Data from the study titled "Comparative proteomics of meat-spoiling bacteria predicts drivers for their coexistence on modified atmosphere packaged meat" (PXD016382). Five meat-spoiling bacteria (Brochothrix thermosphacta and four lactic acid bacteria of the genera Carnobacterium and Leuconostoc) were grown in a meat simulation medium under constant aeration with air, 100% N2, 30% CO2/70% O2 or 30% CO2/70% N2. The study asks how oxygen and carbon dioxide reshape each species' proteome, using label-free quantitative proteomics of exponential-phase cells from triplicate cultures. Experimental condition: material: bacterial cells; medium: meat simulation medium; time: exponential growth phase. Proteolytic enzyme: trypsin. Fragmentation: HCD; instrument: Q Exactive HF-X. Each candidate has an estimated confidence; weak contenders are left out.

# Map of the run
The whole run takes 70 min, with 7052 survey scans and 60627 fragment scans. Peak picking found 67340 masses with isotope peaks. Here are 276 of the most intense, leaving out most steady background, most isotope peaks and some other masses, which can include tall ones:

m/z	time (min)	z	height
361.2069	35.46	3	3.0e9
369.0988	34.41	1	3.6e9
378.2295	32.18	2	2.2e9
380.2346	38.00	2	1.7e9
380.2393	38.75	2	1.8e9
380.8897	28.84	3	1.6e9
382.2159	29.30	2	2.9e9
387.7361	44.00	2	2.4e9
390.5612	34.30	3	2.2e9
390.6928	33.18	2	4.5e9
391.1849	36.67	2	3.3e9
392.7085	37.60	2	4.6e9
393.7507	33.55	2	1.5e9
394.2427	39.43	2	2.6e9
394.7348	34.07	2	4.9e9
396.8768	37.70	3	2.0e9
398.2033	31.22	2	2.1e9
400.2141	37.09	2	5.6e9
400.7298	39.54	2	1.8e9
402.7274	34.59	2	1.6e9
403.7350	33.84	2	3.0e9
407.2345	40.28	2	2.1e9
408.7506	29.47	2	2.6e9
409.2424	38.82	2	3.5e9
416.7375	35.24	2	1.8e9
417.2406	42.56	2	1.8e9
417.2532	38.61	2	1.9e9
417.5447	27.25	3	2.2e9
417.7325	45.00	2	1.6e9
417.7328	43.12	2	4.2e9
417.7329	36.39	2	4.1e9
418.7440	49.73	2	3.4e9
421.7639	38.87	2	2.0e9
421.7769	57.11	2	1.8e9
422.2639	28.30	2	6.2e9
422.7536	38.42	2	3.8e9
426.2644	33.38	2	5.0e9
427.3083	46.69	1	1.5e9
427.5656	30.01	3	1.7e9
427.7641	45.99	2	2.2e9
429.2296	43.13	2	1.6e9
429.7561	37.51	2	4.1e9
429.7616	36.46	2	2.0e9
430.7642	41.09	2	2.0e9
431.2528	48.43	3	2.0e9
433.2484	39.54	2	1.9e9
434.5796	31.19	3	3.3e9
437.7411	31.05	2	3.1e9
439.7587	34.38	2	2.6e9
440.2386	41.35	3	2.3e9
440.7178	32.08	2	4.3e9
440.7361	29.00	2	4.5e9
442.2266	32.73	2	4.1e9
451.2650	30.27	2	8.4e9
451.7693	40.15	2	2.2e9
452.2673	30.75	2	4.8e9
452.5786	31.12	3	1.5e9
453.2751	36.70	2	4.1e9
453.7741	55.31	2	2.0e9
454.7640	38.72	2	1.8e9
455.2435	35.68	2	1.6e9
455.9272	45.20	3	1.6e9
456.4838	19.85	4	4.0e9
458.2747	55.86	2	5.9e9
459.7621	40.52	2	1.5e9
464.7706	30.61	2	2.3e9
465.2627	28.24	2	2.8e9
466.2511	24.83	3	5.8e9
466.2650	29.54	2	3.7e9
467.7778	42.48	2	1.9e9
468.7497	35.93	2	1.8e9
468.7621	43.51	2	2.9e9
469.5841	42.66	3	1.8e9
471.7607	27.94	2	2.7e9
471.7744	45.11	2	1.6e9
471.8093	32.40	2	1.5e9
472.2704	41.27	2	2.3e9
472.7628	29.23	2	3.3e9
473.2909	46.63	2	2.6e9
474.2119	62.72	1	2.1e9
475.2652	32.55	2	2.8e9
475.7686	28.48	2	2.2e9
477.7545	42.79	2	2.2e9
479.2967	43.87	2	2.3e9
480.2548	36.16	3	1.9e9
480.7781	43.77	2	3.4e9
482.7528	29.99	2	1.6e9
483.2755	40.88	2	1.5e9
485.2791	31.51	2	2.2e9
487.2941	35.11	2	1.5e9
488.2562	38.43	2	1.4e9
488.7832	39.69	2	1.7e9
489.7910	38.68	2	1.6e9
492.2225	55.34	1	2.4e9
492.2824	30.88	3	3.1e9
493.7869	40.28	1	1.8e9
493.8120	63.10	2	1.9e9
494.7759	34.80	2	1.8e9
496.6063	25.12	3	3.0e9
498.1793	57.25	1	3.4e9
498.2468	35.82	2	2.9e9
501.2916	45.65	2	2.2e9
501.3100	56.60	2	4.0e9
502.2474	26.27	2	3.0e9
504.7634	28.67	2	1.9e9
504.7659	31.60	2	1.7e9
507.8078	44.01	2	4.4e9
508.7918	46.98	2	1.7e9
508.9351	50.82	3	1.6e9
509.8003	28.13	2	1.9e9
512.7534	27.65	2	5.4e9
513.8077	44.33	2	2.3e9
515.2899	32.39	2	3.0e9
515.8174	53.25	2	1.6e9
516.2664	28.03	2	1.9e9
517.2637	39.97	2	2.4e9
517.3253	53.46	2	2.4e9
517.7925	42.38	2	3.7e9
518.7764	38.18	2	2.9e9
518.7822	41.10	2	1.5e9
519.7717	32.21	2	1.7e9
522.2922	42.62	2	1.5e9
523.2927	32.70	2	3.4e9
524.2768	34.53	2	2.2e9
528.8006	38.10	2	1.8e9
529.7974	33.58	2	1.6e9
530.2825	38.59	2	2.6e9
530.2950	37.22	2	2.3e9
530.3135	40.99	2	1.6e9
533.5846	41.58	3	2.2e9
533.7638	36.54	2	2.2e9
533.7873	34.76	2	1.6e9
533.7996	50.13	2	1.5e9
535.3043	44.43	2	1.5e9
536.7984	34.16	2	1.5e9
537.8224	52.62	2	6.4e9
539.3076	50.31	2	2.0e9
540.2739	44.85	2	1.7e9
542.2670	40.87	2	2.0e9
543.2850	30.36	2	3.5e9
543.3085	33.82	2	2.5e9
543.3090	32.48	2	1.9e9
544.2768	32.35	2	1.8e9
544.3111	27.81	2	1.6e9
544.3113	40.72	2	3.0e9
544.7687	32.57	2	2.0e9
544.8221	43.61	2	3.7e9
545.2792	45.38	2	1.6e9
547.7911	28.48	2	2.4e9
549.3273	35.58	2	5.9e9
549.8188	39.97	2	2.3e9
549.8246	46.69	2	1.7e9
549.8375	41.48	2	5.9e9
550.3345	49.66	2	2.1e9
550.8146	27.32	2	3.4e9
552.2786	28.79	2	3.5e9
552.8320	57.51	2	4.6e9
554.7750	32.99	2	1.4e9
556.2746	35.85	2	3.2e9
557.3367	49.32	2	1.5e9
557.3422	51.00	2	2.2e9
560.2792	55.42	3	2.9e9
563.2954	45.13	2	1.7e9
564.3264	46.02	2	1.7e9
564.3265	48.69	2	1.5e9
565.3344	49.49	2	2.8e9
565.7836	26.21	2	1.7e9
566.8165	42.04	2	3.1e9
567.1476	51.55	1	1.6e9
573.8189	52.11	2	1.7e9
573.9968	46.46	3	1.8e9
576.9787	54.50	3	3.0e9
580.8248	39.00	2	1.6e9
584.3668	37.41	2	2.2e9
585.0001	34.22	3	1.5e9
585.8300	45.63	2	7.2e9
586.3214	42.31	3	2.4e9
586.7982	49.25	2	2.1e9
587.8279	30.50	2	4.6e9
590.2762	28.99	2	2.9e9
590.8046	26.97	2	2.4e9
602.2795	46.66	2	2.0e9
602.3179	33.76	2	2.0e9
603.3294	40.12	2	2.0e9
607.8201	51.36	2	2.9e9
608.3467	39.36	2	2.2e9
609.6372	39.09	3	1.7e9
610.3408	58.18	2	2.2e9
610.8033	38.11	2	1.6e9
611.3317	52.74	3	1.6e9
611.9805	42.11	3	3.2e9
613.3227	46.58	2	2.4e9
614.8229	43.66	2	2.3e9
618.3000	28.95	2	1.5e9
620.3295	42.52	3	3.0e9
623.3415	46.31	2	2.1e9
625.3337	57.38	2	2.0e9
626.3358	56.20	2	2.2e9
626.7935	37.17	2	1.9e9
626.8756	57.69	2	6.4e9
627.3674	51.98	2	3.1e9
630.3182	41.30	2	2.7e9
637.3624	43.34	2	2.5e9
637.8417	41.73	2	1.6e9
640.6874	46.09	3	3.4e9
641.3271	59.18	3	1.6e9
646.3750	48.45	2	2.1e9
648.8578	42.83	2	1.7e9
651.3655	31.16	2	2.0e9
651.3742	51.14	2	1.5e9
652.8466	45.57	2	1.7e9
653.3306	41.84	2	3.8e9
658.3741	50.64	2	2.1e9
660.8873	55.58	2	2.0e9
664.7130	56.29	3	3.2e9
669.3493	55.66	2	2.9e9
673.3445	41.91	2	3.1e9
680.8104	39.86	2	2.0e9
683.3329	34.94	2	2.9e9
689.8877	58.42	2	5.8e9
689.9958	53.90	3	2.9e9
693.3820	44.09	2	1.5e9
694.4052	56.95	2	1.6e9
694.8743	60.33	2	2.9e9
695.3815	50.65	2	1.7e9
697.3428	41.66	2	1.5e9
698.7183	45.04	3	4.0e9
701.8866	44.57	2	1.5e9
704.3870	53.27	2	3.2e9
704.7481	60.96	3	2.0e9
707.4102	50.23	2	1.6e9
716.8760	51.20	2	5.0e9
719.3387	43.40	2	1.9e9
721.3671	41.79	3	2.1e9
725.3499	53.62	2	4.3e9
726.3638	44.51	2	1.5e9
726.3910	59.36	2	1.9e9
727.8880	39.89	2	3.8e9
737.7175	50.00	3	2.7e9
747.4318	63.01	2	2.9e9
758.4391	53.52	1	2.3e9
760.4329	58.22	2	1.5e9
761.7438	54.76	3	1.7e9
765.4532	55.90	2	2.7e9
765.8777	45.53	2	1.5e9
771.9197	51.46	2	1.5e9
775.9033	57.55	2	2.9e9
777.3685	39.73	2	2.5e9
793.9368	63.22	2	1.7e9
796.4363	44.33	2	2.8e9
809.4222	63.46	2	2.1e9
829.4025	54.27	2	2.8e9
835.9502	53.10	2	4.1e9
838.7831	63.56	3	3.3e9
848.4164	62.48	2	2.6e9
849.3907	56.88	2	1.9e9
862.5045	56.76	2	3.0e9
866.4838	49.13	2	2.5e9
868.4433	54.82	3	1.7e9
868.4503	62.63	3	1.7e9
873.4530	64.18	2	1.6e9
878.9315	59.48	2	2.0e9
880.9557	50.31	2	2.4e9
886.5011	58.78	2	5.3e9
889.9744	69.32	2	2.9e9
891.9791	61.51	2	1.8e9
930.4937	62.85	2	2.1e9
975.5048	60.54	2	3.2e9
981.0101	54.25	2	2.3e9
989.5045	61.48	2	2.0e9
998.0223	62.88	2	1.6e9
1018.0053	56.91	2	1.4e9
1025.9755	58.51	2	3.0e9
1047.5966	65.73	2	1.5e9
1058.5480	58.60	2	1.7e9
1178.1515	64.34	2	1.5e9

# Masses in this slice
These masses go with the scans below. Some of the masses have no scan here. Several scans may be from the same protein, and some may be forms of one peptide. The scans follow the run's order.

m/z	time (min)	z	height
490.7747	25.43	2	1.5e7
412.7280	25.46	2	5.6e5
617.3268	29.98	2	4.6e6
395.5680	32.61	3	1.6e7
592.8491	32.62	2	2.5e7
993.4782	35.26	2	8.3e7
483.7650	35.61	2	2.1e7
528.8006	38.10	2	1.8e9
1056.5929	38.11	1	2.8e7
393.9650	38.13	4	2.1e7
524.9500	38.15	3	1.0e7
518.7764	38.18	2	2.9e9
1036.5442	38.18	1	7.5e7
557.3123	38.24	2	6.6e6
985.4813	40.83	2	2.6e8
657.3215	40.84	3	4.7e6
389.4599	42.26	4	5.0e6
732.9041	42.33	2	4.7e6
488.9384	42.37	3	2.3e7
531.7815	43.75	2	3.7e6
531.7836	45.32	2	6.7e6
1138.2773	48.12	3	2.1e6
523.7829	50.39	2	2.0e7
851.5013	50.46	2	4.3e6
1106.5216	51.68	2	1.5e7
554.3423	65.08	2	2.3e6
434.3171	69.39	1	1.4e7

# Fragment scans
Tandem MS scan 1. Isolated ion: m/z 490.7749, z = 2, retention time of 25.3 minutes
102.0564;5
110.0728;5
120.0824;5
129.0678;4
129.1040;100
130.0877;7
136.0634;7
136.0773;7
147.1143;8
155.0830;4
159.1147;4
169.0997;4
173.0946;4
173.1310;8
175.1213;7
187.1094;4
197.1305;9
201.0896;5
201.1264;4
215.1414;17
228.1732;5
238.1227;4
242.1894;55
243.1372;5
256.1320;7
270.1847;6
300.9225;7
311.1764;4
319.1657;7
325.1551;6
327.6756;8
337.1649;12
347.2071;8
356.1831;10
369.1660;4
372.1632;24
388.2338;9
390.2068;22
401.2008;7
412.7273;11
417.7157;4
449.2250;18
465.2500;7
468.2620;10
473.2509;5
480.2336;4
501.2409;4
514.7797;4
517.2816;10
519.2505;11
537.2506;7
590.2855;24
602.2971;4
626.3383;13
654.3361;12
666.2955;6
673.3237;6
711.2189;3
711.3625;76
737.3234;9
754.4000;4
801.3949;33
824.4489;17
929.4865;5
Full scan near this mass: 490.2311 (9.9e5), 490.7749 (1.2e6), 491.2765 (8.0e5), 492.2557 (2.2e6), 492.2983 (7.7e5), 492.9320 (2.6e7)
Leading candidate: [Carbamidomethyl]-VIGHEGVGR (favoured, 80%)
Protein: Alcohol dehydrogenase (adhP, A0AB35G155), if the peptide is right
Annotation: y1 175.1213; y4 388.2338; y5 517.2816; y6 654.3361; y6(2+) 327.6756; y7 711.3625; y7(2+) 356.1831; y8 824.4489; y8(2+) 412.7273; b2 270.1847; y6-NH3(2+) 319.1657; a1 129.1040; a2 242.1894; imm E 102.0564; imm H 110.0728

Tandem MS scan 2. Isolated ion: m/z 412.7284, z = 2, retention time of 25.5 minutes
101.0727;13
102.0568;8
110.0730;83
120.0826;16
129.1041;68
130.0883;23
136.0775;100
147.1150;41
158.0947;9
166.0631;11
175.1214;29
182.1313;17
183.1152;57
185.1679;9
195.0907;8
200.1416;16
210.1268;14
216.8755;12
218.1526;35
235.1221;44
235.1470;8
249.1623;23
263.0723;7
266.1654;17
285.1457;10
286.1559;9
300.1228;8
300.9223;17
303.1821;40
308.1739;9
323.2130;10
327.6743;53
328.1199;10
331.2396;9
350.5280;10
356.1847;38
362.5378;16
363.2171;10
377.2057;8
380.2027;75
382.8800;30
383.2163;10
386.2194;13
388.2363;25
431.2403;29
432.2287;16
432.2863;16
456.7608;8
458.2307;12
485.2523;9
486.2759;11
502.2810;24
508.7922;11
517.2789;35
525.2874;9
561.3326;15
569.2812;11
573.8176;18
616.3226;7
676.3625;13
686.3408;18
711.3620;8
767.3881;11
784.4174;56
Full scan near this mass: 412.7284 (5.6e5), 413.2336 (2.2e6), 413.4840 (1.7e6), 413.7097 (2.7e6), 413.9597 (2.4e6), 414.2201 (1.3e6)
Leading candidate: IGHEGVGR (secure, 99%)
Protein: Alcohol dehydrogenase (adhP, A0AB35G155)
Annotation: y1 175.1214; y4 388.2363; y5 517.2789; y6(2+) 327.6743; y7 711.3620; y7(2+) 356.1847; b3 308.1739; y1-NH3 158.0947; imm E 102.0568; imm H 110.0730

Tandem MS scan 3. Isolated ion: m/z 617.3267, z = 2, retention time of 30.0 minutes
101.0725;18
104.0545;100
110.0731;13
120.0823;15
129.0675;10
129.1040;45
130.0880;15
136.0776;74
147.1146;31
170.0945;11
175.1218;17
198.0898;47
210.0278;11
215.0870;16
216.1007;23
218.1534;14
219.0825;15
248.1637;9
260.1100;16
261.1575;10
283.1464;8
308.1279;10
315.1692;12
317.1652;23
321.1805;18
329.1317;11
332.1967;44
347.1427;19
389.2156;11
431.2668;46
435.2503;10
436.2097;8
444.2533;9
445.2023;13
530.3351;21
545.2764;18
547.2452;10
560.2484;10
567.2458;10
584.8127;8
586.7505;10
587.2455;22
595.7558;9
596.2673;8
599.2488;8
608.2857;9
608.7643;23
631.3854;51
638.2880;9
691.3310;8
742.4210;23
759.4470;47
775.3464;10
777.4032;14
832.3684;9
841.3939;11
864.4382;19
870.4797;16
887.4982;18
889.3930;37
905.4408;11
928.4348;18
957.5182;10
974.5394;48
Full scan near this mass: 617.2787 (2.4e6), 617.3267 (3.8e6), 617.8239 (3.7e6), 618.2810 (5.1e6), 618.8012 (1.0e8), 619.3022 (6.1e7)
Leading candidate: GAMSQQTVVNAK (secure, 99%)
Protein: Alcohol dehydrogenase (adhP, A0AB35G155)
Annotation: y1 147.1146; y2 218.1534; y3 332.1967; y4 431.2668; y5 530.3351; y6 631.3854; y7 759.4470; y8 887.4982; y8(2+) 444.2533; y9 974.5394; b2 129.0675; b3 260.1100; b4 347.1427; y1-H2O 129.1040; y1-NH3 130.0880; y3-NH3 315.1692; y7-NH3 742.4210; y8-NH3 870.4797; y8-H2O(2+) 435.2503; y9-NH3 957.5182; b4-H2O 329.1317; a2 101.0725; int SQ-H2O 198.0898; int SQ 216.1007; int MS 219.0825; imm M 104.0545

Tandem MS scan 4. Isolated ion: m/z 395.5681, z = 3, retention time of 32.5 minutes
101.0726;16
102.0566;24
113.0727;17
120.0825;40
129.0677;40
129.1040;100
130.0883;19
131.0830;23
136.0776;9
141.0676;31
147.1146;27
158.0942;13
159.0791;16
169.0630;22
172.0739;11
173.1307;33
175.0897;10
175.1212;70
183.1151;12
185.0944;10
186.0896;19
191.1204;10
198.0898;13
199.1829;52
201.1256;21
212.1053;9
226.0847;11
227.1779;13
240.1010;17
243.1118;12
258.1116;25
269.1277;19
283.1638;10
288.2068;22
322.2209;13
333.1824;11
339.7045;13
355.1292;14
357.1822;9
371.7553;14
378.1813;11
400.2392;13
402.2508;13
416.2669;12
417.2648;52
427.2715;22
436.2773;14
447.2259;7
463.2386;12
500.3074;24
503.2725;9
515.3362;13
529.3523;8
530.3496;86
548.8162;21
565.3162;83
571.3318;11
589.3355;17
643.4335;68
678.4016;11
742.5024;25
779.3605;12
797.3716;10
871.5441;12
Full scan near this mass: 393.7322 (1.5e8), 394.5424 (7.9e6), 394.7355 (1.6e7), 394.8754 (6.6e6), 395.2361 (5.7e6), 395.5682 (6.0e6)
Leading candidate: ANGAEVLINRK (secure, 99%)
Protein: Alcohol dehydrogenase (adhP, A0AB35G155)
Annotation: y1 147.1146; y3 417.2648; y4 530.3496; y5 643.4335; y5(2+) 322.2209; y6 742.5024; y6(2+) 371.7553; y7 871.5441; y7(2+) 436.2773; y9(2+) 500.3074; b2 186.0896; b3 243.1118; y1-H2O 129.1040; y1-NH3 130.0883; y3-NH3 400.2392; y7-H2O(2+) 427.2715; y10-NH3(2+) 548.8162; b2-NH3 169.0630; b3-NH3 226.0847; a2 158.0942; int GAE-H2O 240.1010; int GAE 258.1116; int GAEV 357.1822; imm E 102.0566

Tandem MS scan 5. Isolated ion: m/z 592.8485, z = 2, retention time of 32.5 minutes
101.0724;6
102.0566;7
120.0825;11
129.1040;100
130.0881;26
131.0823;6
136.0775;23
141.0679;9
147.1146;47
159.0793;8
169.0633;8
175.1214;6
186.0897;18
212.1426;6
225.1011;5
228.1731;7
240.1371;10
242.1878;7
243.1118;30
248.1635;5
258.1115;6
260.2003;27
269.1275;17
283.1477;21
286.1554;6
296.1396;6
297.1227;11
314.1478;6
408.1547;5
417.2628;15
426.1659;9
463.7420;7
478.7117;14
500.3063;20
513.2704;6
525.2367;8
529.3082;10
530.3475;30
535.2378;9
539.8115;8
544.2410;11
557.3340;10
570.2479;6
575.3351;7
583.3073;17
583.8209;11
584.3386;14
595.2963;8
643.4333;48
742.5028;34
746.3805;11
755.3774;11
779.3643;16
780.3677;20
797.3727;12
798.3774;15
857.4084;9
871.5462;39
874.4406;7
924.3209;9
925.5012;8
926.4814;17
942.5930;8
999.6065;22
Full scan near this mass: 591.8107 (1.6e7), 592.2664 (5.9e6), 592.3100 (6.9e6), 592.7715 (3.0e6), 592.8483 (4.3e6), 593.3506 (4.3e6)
The same neutral mass as scan 4, at another charge and at about the same time. The peaks in common include that scan's b3, y1, y3, y4, y5, y6, y7 and y9(2+).
Leading candidate: ANGAEVLINRK (secure, 99%)
Protein: Alcohol dehydrogenase (adhP, A0AB35G155)
Annotation: y1 147.1146; y3 417.2628; y4 530.3475; y5 643.4333; y6 742.5028; y7 871.5462; y8 942.5930; y9 999.6065; y9(2+) 500.3063; y10(2+) 557.3340; b2 186.0897; b3 243.1118; b4 314.1478; y1-H2O 129.1040; y1-NH3 130.0881; b2-NH3 169.0633; b3-H2O 225.1011; b4-H2O 296.1396; b4-NH3 297.1227; b5-NH3 426.1659; b6-NH3 525.2367; a4 286.1554; prec-NH3(2+) 584.3386; int GAE 258.1115; imm E 102.0566

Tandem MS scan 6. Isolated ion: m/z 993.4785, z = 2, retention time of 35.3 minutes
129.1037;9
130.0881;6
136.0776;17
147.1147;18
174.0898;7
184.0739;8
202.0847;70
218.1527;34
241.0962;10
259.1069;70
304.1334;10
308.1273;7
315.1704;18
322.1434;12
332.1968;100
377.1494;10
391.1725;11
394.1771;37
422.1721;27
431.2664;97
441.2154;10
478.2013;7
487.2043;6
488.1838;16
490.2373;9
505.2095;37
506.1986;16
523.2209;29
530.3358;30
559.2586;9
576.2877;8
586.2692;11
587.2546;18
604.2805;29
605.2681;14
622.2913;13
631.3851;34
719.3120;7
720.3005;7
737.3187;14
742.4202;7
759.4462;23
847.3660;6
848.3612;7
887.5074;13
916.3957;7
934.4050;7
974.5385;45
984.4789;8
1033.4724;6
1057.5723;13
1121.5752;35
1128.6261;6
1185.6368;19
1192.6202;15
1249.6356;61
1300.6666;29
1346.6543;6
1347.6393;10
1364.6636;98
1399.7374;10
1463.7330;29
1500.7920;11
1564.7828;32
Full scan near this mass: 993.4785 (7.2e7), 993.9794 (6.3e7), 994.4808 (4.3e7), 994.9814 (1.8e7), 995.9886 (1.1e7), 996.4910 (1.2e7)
Compared with scan 3, the neutral mass is about 752.30 Da heavier. The peaks in common include that scan's y2, y3, y4, y5, y6, y7, y8 and y9.
Leading candidate: NSGYTVDGAM[Oxidation]SQQTVVNAK (secure, 99%)
Protein: Alcohol dehydrogenase (adhP, A0AB35G155)
Annotation: y1 147.1147; y2 218.1527; y3 332.1968; y4 431.2664; y5 530.3358; y6 631.3851; y7 759.4462; y8 887.5074; y9 974.5385; y10 1121.5752; y11 1192.6202; y12 1249.6356; y13 1364.6636; y14 1463.7330; y15 1564.7828; b2 202.0847; b3 259.1069; b4 422.1721; b5 523.2209; b6 622.2913; b7 737.3187; y1-H2O 129.1037; y1-NH3 130.0881; y3-NH3 315.1704; y7-NH3 742.4202; y10-CH4SO 1057.5723; y12-CH4SO 1185.6368; y13-CH4SO 1300.6666; y13-H2O 1346.6543; y13-NH3 1347.6393; y14-CH4SO 1399.7374; y15-CH4SO 1500.7920; b2-H2O 184.0739; b3-H2O 241.0962; b5-H2O 505.2095; b5-NH3 506.1986; b6-H2O 604.2805; b6-NH3 605.2681; b7-H2O 719.3120; b9-H2O 847.3660; a2 174.0898; a4 394.1771; prec-H2O(2+) 984.4789; int GYT-H2O 304.1334; int SGY 308.1273; int GYT 322.1434; imm Y 136.0776

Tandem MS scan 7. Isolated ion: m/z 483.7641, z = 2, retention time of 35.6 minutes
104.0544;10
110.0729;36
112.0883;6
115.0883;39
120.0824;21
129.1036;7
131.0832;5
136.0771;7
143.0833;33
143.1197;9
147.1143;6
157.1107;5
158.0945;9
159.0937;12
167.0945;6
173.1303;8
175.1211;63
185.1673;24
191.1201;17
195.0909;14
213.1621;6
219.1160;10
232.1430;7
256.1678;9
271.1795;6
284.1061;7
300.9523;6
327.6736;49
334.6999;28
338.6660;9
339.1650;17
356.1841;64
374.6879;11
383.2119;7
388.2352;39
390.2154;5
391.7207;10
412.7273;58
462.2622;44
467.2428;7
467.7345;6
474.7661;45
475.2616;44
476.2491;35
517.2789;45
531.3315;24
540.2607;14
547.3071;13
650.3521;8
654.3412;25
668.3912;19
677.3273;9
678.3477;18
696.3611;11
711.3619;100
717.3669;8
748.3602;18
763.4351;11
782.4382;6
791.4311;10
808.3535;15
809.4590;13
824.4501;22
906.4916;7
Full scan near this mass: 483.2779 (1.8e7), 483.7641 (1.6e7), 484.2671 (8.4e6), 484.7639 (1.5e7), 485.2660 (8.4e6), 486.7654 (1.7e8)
Compared with scan 2, the neutral mass is about 142.07 Da heavier. Shared peaks include that scan's y1, y4, y5, y6(2+), y7 and y7(2+).
Leading candidate: [Carbamyl]-VIGHEGVGR (probable, 90%)
Protein: Alcohol dehydrogenase (adhP, A0AB35G155)
Annotation: y1 175.1211; y2 232.1430; y4 388.2352; y5 517.2789; y6 654.3412; y6(2+) 327.6736; y7 711.3619; y7(2+) 356.1841; y8 824.4501; y8(2+) 412.7273; b1 143.0833; b2 256.1678; y1-H2O 157.1107; y1-NH3 158.0945; a1 115.0883; int GH-CO 167.0945; int GH 195.0909; imm H 110.0729; imm R-NH3 112.0883

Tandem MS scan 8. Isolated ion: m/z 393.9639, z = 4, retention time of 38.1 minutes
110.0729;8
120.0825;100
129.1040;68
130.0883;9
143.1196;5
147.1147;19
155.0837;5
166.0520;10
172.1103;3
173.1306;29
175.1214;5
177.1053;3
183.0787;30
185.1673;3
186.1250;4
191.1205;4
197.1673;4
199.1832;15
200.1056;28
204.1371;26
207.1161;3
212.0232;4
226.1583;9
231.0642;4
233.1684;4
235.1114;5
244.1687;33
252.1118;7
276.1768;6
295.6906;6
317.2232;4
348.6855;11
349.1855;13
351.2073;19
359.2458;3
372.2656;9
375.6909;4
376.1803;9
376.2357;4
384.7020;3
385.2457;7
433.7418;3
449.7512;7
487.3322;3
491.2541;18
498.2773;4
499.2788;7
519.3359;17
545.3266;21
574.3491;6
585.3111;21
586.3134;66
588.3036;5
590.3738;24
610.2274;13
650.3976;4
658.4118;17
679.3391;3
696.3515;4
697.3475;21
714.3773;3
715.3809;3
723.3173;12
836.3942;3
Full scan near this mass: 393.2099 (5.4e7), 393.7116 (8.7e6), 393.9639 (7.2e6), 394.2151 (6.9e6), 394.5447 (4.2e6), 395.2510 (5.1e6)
Leading candidate: LINHADDGFAFKPK (probable, 90%)
Protein: Phospho-N-acetylmuramoyl-pentapeptide-transferase (mraY, A0ABM9UYR9)
Annotation: y1 147.1147; y2 244.1687; y3 372.2656; y4 519.3359; y5 590.3738; y5(2+) 295.6906; b8 836.3942; y1-H2O 129.1040; y1-NH3 130.0883; y2-H2O 226.1583; a2 199.1832; imm H 110.0729; imm F 120.0825

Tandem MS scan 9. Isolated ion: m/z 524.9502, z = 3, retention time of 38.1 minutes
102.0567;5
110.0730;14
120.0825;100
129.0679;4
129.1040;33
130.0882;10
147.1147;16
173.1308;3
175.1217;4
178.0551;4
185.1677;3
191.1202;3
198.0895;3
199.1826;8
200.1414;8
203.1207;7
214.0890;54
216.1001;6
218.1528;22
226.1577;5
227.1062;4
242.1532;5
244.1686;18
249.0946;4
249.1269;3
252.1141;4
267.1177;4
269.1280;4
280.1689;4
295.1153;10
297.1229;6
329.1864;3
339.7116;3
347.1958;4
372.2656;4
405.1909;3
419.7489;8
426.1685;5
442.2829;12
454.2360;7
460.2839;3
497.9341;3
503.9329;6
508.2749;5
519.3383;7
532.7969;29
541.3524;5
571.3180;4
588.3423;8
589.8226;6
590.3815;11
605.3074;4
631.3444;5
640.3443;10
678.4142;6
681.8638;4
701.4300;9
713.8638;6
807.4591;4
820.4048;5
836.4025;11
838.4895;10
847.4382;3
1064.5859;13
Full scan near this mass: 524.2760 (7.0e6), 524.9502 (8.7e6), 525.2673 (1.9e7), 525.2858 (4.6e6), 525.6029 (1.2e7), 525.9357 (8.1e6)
Same neutral mass as scan 8, at another charge and at about the same time. The peaks in common include scan 8's b8, y1, y2, y3 and y4.
Leading candidate: LINHADDGFAFKPK (probable, 90%)
Protein: Phospho-N-acetylmuramoyl-pentapeptide-transferase (mraY, A0ABM9UYR9)
Annotation: y1 147.1147; y2 244.1686; y3 372.2656; y4 519.3383; b8 836.4025; b13(2+) 713.8638; y1-H2O 129.1040; y1-NH3 130.0882; y2-H2O 226.1577; a2 199.1826; imm H 110.0730; imm F 120.0825
Probable co-eluting peptide: FM[Oxidation]TNPEHIQIEAK, 3+, precursor 525.27. Ions: y2 218.1528; b2 295.1153; y3 347.1958; y4 460.2839; y5 588.3423; y6 701.4300; y7 838.4895; y9 1064.5859

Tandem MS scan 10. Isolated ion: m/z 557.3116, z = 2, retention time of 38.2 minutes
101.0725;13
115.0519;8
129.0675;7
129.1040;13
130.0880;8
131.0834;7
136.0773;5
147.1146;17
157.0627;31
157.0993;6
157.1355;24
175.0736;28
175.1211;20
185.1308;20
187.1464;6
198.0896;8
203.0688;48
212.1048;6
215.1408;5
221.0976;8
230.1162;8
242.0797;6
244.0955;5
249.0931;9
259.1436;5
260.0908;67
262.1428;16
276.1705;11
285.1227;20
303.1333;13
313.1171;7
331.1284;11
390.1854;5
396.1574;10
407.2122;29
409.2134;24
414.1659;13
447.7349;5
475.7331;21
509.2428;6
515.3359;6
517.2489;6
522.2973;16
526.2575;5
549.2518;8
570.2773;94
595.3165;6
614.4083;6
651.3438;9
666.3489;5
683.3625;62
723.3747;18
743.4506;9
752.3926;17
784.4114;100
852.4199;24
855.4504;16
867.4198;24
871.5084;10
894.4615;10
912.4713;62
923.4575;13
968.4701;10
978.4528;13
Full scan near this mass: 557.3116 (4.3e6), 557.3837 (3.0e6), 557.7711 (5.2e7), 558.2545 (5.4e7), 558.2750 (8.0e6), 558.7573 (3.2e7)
Leading candidate: [Carbamidomethyl]-ANGAEVLINR (uncertain, 40%)
Protein: Alcohol dehydrogenase (adhP, A0AB35G155), if the peptide is right
Annotation: y1 175.1211; y4 515.3359; y5 614.4083; y6 743.4506; y8 871.5084; b1 129.0675; a1 101.0725

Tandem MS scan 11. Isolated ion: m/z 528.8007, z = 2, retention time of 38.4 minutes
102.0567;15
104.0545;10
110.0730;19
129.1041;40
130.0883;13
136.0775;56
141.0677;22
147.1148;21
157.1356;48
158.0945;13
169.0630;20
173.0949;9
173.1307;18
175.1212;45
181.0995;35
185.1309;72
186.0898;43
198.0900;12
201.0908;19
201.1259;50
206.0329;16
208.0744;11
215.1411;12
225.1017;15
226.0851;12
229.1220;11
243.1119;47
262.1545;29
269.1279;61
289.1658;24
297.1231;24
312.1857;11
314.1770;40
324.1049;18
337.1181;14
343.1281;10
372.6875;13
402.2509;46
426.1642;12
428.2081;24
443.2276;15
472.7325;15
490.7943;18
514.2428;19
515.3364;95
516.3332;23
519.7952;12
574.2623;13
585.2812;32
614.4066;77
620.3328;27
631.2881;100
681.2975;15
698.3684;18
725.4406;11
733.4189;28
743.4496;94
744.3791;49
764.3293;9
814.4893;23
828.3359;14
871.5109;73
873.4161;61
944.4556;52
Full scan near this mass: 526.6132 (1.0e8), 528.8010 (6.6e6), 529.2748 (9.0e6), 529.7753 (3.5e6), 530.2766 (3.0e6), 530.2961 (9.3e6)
Relative to scan 5, this peptide measures about 128.10 Da lighter. The peaks in common include scan 5's b2 and b3. Moved by the same mass: that scan's y3 to 289.1658 (y2 here), y4 to 402.2509 (y3 here), y5 to 515.3364 (y4 here), y6 to 614.4066 (y5 here), y7 to 743.4496 (y6 here).
Leading candidate: ANGAEVLINR (secure, 99%)
Protein: Alcohol dehydrogenase (adhP, A0AB35G155)
Annotation: y1 175.1212; y2 289.1658; y3 402.2509; y4 515.3364; y5 614.4066; y6 743.4496; y7 814.4893; y8 871.5109; b2 186.0898; b3 243.1119; y6-H2O 725.4406; b2-NH3 169.0630; b3-H2O 225.1017; b3-NH3 226.0851; b4-NH3 297.1231; b5-NH3 426.1642; a2 158.0945; prec-H2O(2+) 519.7952; imm E 102.0567

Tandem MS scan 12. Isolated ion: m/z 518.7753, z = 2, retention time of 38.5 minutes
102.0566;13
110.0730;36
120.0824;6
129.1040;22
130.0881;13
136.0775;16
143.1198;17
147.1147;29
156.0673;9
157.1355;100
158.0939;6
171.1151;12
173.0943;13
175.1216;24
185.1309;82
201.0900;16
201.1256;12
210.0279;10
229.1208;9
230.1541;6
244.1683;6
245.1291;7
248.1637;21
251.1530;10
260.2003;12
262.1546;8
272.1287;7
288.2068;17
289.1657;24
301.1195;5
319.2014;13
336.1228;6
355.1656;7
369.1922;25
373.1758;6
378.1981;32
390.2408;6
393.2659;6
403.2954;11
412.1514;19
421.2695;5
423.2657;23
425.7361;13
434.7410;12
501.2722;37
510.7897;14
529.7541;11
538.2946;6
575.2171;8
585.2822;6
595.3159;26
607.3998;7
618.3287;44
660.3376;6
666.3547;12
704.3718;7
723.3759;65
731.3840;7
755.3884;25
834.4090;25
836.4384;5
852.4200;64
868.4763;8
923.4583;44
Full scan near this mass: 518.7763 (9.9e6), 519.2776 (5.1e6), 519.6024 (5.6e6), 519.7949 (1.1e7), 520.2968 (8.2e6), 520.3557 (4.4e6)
Leading candidate: LAEGAGDYLK (secure, 99%)
Protein: Alcohol dehydrogenase (adhP, A0AB35G155)
Annotation: y1 147.1147; y2 260.2003; y3 423.2657; y4 538.2946; y5 595.3159; y6 666.3547; y7 723.3759; y8 852.4200; y9 923.4583; b2 185.1309; y1-H2O 129.1040; y1-NH3 130.0881; y8-H2O 834.4090; a2 157.1355; int AE-CO 173.0943; int AE 201.0900; int GAGD 301.1195; int GDY 336.1228; imm E 102.0566; imm Y 136.0775

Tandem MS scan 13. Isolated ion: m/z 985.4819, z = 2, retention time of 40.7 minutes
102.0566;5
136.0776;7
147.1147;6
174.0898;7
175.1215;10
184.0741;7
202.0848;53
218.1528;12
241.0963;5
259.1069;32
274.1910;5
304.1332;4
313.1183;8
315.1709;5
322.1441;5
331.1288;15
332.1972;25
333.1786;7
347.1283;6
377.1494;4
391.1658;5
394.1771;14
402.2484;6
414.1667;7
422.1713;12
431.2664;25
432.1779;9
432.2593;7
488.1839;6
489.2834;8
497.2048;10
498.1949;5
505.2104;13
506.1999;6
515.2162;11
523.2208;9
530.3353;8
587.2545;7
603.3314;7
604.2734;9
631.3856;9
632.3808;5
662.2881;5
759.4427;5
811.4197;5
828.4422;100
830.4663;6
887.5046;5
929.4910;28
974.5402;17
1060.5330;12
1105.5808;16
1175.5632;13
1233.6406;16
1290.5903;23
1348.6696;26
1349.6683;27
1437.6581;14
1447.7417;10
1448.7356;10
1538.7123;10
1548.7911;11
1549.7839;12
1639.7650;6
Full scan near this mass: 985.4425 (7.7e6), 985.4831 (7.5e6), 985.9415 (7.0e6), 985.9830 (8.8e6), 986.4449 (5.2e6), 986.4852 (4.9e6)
Compared with scan 6, the neutral mass is about 15.99 Da lighter. Shared peaks include that scan's y2, y3, y4, y5, y6, y7, y8 and y9. Moved by the same mass: that scan's y10 to 1105.5808, y12 to 1233.6406, y13 to 1348.6696, y14 to 1447.7417, y15 to 1548.7911.
Leading candidate: NSGYTVDGAMSQQTVVNAK (secure, 99%)
Protein: Alcohol dehydrogenase (adhP, A0AB35G155)
Annotation: y1 147.1147; y2 218.1528; y3 332.1972; y4 431.2664; y5 530.3353; y6 631.3856; y7 759.4427; y8 887.5046; y9 974.5402; y10 1105.5808; y12 1233.6406; y13 1348.6696; y14 1447.7417; y15 1548.7911; b2 202.0848; b3 259.1069; b4 422.1713; b5 523.2208; y3-NH3 315.1709; b2-H2O 184.0741; b3-H2O 241.0963; b5-H2O 505.2104; b5-NH3 506.1999; a2 174.0898; a4 394.1771; int GYT-H2O 304.1332; int GYT 322.1441; imm Y 136.0776; y13 isotope 1349.6683; y14 isotope 1448.7356; y15 isotope 1549.7839
Probable co-eluting peptide: NSETTFDDMTPQNSQVR, 2+, precursor 985.44. Ions: y1 175.1215; y2 274.1910; b3 331.1288; y3 402.2484; b4 432.1779; y4 489.2834; y5 603.3314; y7 828.4422; y8 929.4910; y9 1060.5330; y10 1175.5632; y11 1290.5903; y12 1437.6581; y13 1538.7123; y14 1639.7650

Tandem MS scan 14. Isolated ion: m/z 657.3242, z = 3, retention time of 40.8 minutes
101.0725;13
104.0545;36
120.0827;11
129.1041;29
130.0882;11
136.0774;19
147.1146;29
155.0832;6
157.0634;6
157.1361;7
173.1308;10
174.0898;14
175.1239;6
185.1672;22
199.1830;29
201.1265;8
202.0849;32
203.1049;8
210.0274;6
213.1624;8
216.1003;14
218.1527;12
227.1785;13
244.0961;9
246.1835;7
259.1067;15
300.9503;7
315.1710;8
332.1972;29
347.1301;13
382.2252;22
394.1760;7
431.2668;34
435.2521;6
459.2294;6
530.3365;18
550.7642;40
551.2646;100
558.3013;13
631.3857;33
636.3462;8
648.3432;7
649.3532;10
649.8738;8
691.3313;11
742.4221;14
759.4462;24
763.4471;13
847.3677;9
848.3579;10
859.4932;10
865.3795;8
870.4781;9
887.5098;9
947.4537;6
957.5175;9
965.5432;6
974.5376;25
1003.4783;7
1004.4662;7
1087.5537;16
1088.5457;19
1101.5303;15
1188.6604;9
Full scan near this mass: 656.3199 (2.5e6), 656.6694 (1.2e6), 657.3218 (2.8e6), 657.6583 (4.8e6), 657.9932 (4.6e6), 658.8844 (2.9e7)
The same neutral mass as scan 13, in a different charge state and at about the same time. Recurring here: scan 13's y2, y3, y4, y5, y6, y7, y8 and y9.
Leading candidate: NSGYTVDGAMSQQTVVNAK (secure, 99%)
Protein: Alcohol dehydrogenase (adhP, A0AB35G155)
Annotation: y1 147.1146; y2 218.1527; y3 332.1972; y4 431.2668; y5 530.3365; y6 631.3857; y7 759.4462; y8 887.5098; y9 974.5376; b2 202.0849; b3 259.1067; b9 865.3795; y1-H2O 129.1041; y1-NH3 130.0882; y2-NH3 201.1265; y3-NH3 315.1710; y7-NH3 742.4221; y8-NH3 870.4781; y8-H2O(2+) 435.2521; y9-NH3 957.5175; y10-NH3 1088.5457; b9-H2O 847.3677; b9-NH3 848.3579; a2 174.0898; int SQ 216.1003; int DGA 244.0961; imm Q 101.0725; imm M 104.0545; imm Y 136.0774

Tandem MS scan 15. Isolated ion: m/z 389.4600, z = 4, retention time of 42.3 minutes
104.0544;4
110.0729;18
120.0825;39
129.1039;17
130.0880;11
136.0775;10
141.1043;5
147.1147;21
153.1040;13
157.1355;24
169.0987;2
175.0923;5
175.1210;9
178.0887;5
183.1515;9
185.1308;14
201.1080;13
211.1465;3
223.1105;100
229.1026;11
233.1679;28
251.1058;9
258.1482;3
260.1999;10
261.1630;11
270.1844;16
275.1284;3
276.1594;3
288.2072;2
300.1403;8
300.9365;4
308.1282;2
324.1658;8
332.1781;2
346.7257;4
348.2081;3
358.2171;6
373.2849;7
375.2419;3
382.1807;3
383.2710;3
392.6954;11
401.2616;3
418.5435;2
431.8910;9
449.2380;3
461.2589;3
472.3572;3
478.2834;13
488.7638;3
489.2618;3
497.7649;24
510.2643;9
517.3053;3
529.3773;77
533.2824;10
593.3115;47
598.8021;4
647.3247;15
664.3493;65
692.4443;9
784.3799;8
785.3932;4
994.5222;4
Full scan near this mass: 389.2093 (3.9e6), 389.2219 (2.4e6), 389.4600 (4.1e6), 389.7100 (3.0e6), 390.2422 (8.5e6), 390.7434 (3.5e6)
Leading candidate: IFPMAPIHHSFEK via the M+1 peak (secure, 99%)
Protein: Phospho-N-acetylmuramoyl-pentapeptide-transferase (mraY, A0ABM9UYR9)
Annotation: y1 147.1147; y2 276.1594; y4 510.2643; y5 647.3247; y5(2+) 324.1658; y6 784.3799; y6(2+) 392.6954; y7(2+) 449.2380; y8 994.5222; y8(2+) 497.7649; y8(3+) 332.1781; y9(2+) 533.2824; y10(2+) 598.8021; y11(3+) 431.8910; b2 261.1630; b3 358.2171; b4 489.2618; y1-H2O 129.1039; y1-NH3 130.0880; y2-H2O 258.1482; y8-H2O(2+) 488.7638; a2 233.1679; int PMA 300.1403; int PIH 348.2081; imm M 104.0544; imm H 110.0729; imm F 120.0825

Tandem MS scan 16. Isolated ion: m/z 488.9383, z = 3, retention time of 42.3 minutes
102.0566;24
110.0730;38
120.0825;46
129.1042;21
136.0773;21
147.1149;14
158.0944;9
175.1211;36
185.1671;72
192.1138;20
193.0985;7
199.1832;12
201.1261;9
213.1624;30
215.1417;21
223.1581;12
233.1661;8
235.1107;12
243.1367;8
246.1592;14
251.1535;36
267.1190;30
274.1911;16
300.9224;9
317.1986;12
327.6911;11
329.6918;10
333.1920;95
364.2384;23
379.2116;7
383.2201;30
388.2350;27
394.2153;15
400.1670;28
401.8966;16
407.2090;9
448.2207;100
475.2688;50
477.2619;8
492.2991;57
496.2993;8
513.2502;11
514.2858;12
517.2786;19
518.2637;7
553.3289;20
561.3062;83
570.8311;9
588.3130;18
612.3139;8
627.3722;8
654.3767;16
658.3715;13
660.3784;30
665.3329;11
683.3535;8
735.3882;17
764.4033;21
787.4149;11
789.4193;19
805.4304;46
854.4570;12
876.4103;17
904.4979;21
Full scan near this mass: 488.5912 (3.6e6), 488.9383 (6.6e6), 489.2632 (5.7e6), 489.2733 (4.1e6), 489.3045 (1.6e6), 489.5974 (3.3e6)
Leading candidate: LHLQPSEVIDGTR (secure, 99%)
Protein: ATP-grasp domain-containing protein (KII88_00955, A0AB35FX43)
Annotation: y1 175.1211; y3 333.1920; y4 448.2207; y5 561.3062; y6 660.3784; y7 789.4193; b2 251.1535; b3 364.2384; b4 492.2991; b7 805.4304; b8 904.4979; y1-NH3 158.0944; b4-NH3 475.2688; b6-H2O 658.3715; b6-H2O(2+) 329.6918; b7-H2O 787.4149; b7-H2O(2+) 394.2153; a2 223.1581; int VI-CO 185.1671; int VI 213.1624; int HLQ 379.2116; imm E 102.0566; imm H 110.0730

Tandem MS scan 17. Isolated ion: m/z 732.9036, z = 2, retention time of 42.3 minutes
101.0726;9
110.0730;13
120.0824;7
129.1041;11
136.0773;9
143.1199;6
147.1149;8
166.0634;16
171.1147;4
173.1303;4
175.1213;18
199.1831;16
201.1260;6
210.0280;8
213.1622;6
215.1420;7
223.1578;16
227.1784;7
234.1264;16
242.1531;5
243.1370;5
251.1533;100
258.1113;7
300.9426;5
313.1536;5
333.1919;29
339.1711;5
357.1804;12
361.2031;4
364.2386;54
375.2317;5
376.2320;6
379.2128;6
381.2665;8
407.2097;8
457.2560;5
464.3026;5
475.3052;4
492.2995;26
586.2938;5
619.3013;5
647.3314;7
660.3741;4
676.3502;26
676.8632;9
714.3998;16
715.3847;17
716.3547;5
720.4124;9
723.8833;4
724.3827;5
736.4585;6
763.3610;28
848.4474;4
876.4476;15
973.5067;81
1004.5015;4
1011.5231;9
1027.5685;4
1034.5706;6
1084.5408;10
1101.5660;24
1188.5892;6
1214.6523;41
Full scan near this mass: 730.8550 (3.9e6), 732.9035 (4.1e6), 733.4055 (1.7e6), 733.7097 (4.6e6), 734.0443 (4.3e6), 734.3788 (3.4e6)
Same neutral mass as scan 16, in a different charge state and at about the same time. Shared peaks include scan 16's b2, b3, b4, y1, y3 and y6.
Leading candidate: LHLQPSEVIDGTR (secure, 99%)
Protein: ATP-grasp domain-containing protein (KII88_00955, A0AB35FX43)
Annotation: y1 175.1213; y3 333.1919; y6 660.3741; y8 876.4476; y9 973.5067; y10 1101.5660; y11 1214.6523; b2 251.1533; b3 364.2386; b4 492.2995; y10-NH3 1084.5408; a2 223.1578; a4 464.3026; prec-NH3(2+) 724.3827; int VI 213.1622; int LQ 242.1531; int QPS 313.1536; int HLQ 379.2128; imm Q 101.0726; imm H 110.0730
Probable co-eluting peptide: LLSYKDQYPSQLSGGMQQR, 3+, precursor 733.71. Ions: b2 227.1784; y5 619.3013; y7 763.3610; y9 1004.5015; b8 1011.5231; y11 1188.5892

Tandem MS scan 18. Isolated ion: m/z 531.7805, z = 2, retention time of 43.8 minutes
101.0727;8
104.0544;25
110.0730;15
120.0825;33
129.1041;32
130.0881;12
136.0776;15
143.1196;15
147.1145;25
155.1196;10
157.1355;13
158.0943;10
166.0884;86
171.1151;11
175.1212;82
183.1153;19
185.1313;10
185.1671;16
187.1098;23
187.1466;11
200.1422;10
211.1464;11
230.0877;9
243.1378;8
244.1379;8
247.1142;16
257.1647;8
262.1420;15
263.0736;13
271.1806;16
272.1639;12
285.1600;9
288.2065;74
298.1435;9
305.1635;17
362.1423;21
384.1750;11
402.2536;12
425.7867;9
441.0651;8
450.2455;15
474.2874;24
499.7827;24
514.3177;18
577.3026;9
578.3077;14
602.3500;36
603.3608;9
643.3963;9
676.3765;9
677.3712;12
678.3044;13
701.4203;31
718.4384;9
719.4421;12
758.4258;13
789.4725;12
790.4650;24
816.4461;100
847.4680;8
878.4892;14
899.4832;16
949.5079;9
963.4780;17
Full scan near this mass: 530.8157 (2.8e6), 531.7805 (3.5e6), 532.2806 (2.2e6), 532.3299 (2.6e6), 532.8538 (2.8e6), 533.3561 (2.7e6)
Leading candidate: VM[Oxidation]DVQWIR (secure, 99%)
Protein: ATP-grasp domain-containing protein (KII88_00955, A0AB35FX43)
Annotation: y1 175.1212; y2 288.2065; y3 474.2874; y4 602.3500; y5 701.4203; y6 816.4461; y7 963.4780; b2 247.1142; b3 362.1423; y1-NH3 158.0943; y2-NH3 271.1806; y7-CH4SO 899.4832; b2-CH4SO 183.1153; b3-CH4SO 298.1435; prec-CH4SO(2+) 499.7827; imm Q 101.0727; imm M 104.0544

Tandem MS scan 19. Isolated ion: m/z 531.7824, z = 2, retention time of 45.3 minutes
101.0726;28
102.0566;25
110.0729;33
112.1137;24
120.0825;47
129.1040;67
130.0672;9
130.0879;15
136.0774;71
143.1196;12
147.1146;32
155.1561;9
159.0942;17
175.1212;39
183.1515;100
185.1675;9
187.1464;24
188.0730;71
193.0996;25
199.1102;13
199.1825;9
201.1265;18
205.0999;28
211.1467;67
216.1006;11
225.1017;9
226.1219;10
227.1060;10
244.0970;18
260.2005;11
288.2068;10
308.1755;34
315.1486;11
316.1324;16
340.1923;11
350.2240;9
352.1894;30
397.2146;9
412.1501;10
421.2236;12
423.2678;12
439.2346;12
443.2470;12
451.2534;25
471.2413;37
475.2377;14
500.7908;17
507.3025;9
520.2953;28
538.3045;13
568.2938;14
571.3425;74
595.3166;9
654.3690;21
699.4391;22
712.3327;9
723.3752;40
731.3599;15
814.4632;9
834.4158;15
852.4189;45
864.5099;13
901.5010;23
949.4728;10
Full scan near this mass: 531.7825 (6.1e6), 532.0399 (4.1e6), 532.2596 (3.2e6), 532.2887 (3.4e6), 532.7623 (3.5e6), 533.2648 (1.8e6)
Leading candidate: not identified

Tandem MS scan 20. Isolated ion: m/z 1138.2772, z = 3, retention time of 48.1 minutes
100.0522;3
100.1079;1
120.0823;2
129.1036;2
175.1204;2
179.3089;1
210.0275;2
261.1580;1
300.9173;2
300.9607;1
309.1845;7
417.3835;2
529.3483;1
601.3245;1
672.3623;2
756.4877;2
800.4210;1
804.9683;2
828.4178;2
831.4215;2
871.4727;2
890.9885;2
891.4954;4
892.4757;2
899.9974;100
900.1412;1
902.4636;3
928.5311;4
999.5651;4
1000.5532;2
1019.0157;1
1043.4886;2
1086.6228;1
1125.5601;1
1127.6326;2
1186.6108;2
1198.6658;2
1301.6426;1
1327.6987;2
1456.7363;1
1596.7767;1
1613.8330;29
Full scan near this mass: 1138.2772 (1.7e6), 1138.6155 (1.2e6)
Leading candidate: unknown

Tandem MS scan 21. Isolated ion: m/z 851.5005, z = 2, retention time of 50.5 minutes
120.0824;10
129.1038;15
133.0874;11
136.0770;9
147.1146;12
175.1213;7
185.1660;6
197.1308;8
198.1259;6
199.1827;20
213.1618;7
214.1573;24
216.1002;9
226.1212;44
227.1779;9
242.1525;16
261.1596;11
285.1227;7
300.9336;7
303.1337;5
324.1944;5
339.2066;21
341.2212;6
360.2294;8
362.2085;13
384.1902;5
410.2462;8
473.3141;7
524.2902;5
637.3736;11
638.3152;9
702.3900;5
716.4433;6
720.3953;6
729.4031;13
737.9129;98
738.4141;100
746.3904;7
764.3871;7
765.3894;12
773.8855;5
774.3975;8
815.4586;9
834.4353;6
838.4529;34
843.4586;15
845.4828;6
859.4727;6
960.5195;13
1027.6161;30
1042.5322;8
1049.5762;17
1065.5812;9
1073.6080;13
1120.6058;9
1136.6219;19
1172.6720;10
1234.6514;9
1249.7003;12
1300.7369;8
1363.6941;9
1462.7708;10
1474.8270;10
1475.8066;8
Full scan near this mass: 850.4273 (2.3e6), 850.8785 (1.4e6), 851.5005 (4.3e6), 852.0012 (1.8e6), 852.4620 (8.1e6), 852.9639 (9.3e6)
Leading candidate: IIPQIANLPHEISQK via the M+1 peak (secure, 99%)
Protein: ATP-grasp domain-containing protein (KII88_00955, A0AB35FX43)
Annotation: y1 147.1146; y3 362.2085; y7 838.4529; y9 1065.5812; y10 1136.6219; y11 1249.7003; y13 1474.8270; y13(2+) 737.9129; b2 227.1779; y1-H2O 129.1038; y9-H2O(2+) 524.2902; y13-NH3(2+) 729.4031; a2 199.1827; int IPQ 339.2066; int PQIA 410.2462; int PQIANL 637.3736; y13(2+) isotope 738.4141

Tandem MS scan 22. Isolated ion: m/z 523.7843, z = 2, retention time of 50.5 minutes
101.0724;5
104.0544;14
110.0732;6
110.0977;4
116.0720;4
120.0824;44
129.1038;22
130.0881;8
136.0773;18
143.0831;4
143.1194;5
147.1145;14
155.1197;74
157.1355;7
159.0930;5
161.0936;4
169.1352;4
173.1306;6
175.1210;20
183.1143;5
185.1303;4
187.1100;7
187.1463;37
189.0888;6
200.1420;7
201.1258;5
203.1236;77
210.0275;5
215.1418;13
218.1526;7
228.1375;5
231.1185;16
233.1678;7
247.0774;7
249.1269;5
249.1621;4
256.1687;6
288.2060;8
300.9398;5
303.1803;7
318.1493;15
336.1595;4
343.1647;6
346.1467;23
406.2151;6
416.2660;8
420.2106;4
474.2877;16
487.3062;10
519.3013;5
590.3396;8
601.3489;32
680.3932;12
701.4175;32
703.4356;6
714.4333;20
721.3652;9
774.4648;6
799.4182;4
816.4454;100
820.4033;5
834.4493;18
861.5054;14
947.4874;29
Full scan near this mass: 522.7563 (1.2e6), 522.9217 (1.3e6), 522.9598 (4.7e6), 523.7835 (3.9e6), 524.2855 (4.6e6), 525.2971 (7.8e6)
Against scan 18, the neutral mass is about 15.99 Da lighter. Recurring here: scan 18's y1, y2, y3, y5 and y6. Shifted by that mass: that scan's b2 to 231.1185, b3 to 346.1467, y7 to 947.4874.
Leading candidate: VMDVQWIR (secure, 99%)
Protein: ATP-grasp domain-containing protein (KII88_00955, A0AB35FX43)
Annotation: y1 175.1210; y2 288.2060; y3 474.2877; y5 701.4175; y6 816.4454; y7 947.4874; b2 231.1185; b3 346.1467; y6-NH3 799.4182; a2 203.1236; a3 318.1493; int DVQ 343.1647; imm Q 101.0724; imm M 104.0544; imm W 159.0930

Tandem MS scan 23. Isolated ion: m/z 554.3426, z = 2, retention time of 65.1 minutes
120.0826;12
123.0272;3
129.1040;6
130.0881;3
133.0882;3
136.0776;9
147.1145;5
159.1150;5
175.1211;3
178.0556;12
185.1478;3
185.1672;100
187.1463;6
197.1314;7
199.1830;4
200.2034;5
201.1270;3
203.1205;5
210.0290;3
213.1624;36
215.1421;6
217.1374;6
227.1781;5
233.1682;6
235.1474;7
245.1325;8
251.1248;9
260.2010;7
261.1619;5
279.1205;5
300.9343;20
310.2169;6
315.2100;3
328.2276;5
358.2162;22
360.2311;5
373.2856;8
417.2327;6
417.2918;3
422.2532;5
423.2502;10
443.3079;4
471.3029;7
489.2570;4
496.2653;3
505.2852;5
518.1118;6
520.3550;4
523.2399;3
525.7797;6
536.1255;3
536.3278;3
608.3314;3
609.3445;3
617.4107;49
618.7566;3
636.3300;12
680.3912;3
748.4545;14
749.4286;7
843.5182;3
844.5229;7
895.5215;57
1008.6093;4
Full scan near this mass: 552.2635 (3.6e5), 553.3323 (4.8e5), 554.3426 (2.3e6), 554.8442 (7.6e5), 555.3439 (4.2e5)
Leading candidate: VIFMPFLIK (secure, 99%)
Protein: Phospho-N-acetylmuramoyl-pentapeptide-transferase (mraY, A0ABM9UYR9)
Annotation: y1 147.1145; y2 260.2010; y3 373.2856; y4 520.3550; y5 617.4107; y6 748.4545; y7 895.5215; y8 1008.6093; b2 213.1624; b3 360.2311; y1-H2O 129.1040; y1-NH3 130.0881; a2 185.1672; int LI-CO 199.1830; int PF-CO 217.1374; int LI 227.1781; int IF-CO 233.1682; int PF 245.1325; int FM-CO 251.1248; int IF 261.1619; int FM 279.1205; int PFL 358.2162; int PFLI 471.3029; int IFMP 489.2570; int FMPF 523.2399; imm F 120.0826

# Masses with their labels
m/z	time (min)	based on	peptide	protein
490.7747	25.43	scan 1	[Carbamidomethyl]-VIGHEGVGR (uncertain)	adhP, if the peptide is right
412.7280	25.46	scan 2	IGHEGVGR	adhP
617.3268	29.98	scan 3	GAMSQQTVVNAK	adhP
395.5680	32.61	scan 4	ANGAEVLINRK	adhP
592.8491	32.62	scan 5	ANGAEVLINRK	adhP
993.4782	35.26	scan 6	NSGYTVDGAM[Oxidation]SQQTVVNAK	adhP
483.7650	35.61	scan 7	[Carbamyl]-VIGHEGVGR	adhP
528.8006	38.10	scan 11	ANGAEVLINR	adhP
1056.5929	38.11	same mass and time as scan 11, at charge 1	ANGAEVLINR	adhP
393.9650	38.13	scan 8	LINHADDGFAFKPK	mraY
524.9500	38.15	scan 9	LINHADDGFAFKPK	mraY
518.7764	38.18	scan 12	LAEGAGDYLK	adhP
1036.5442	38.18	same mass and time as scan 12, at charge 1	LAEGAGDYLK	adhP
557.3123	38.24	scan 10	[Carbamidomethyl]-ANGAEVLINR (only a guess)	adhP, if the peptide is right
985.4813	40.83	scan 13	NSGYTVDGAMSQQTVVNAK	adhP
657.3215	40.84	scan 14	NSGYTVDGAMSQQTVVNAK	adhP
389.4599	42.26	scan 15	IFPMAPIHHSFEK via the M+1 peak	mraY
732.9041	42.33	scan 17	LHLQPSEVIDGTR	ATP-grasp domain-containing protein (A0AB35FX43)
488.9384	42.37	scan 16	LHLQPSEVIDGTR	ATP-grasp domain-containing protein (A0AB35FX43)
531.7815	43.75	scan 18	VM[Oxidation]DVQWIR	ATP-grasp domain-containing protein (A0AB35FX43)
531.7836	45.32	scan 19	not assigned	-
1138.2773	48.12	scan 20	not assigned	-
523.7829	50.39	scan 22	VMDVQWIR	ATP-grasp domain-containing protein (A0AB35FX43)
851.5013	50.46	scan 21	IIPQIANLPHEISQK via the M+1 peak	ATP-grasp domain-containing protein (A0AB35FX43)
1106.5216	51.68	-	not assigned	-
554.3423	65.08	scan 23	VIFMPFLIK	mraY
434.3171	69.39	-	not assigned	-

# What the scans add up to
- Scans 2, 3, 4, 5, 6, 7, 11, 12, 13 and 14: 7 peptides of Alcohol dehydrogenase (adhP, A0AB35G155). These scans cover residues 67-75, 79-88, 121-139 and 217-227 of its 351 residues. Scans 1 and 10 may belong here too.
- Scans 8, 9, 15 and 23: 3 peptides of Phospho-N-acetylmuramoyl-pentapeptide-transferase (mraY, A0ABM9UYR9). These scans cover residues 16-24, 102-115 and 280-292 of its 320 residues.
- Scans 16, 17, 18, 21 and 22: 3 peptides of ATP-grasp domain-containing protein (KII88_00955, A0AB35FX43). These scans cover residues 704-718, 766-773 and 814-826 of its 837 residues.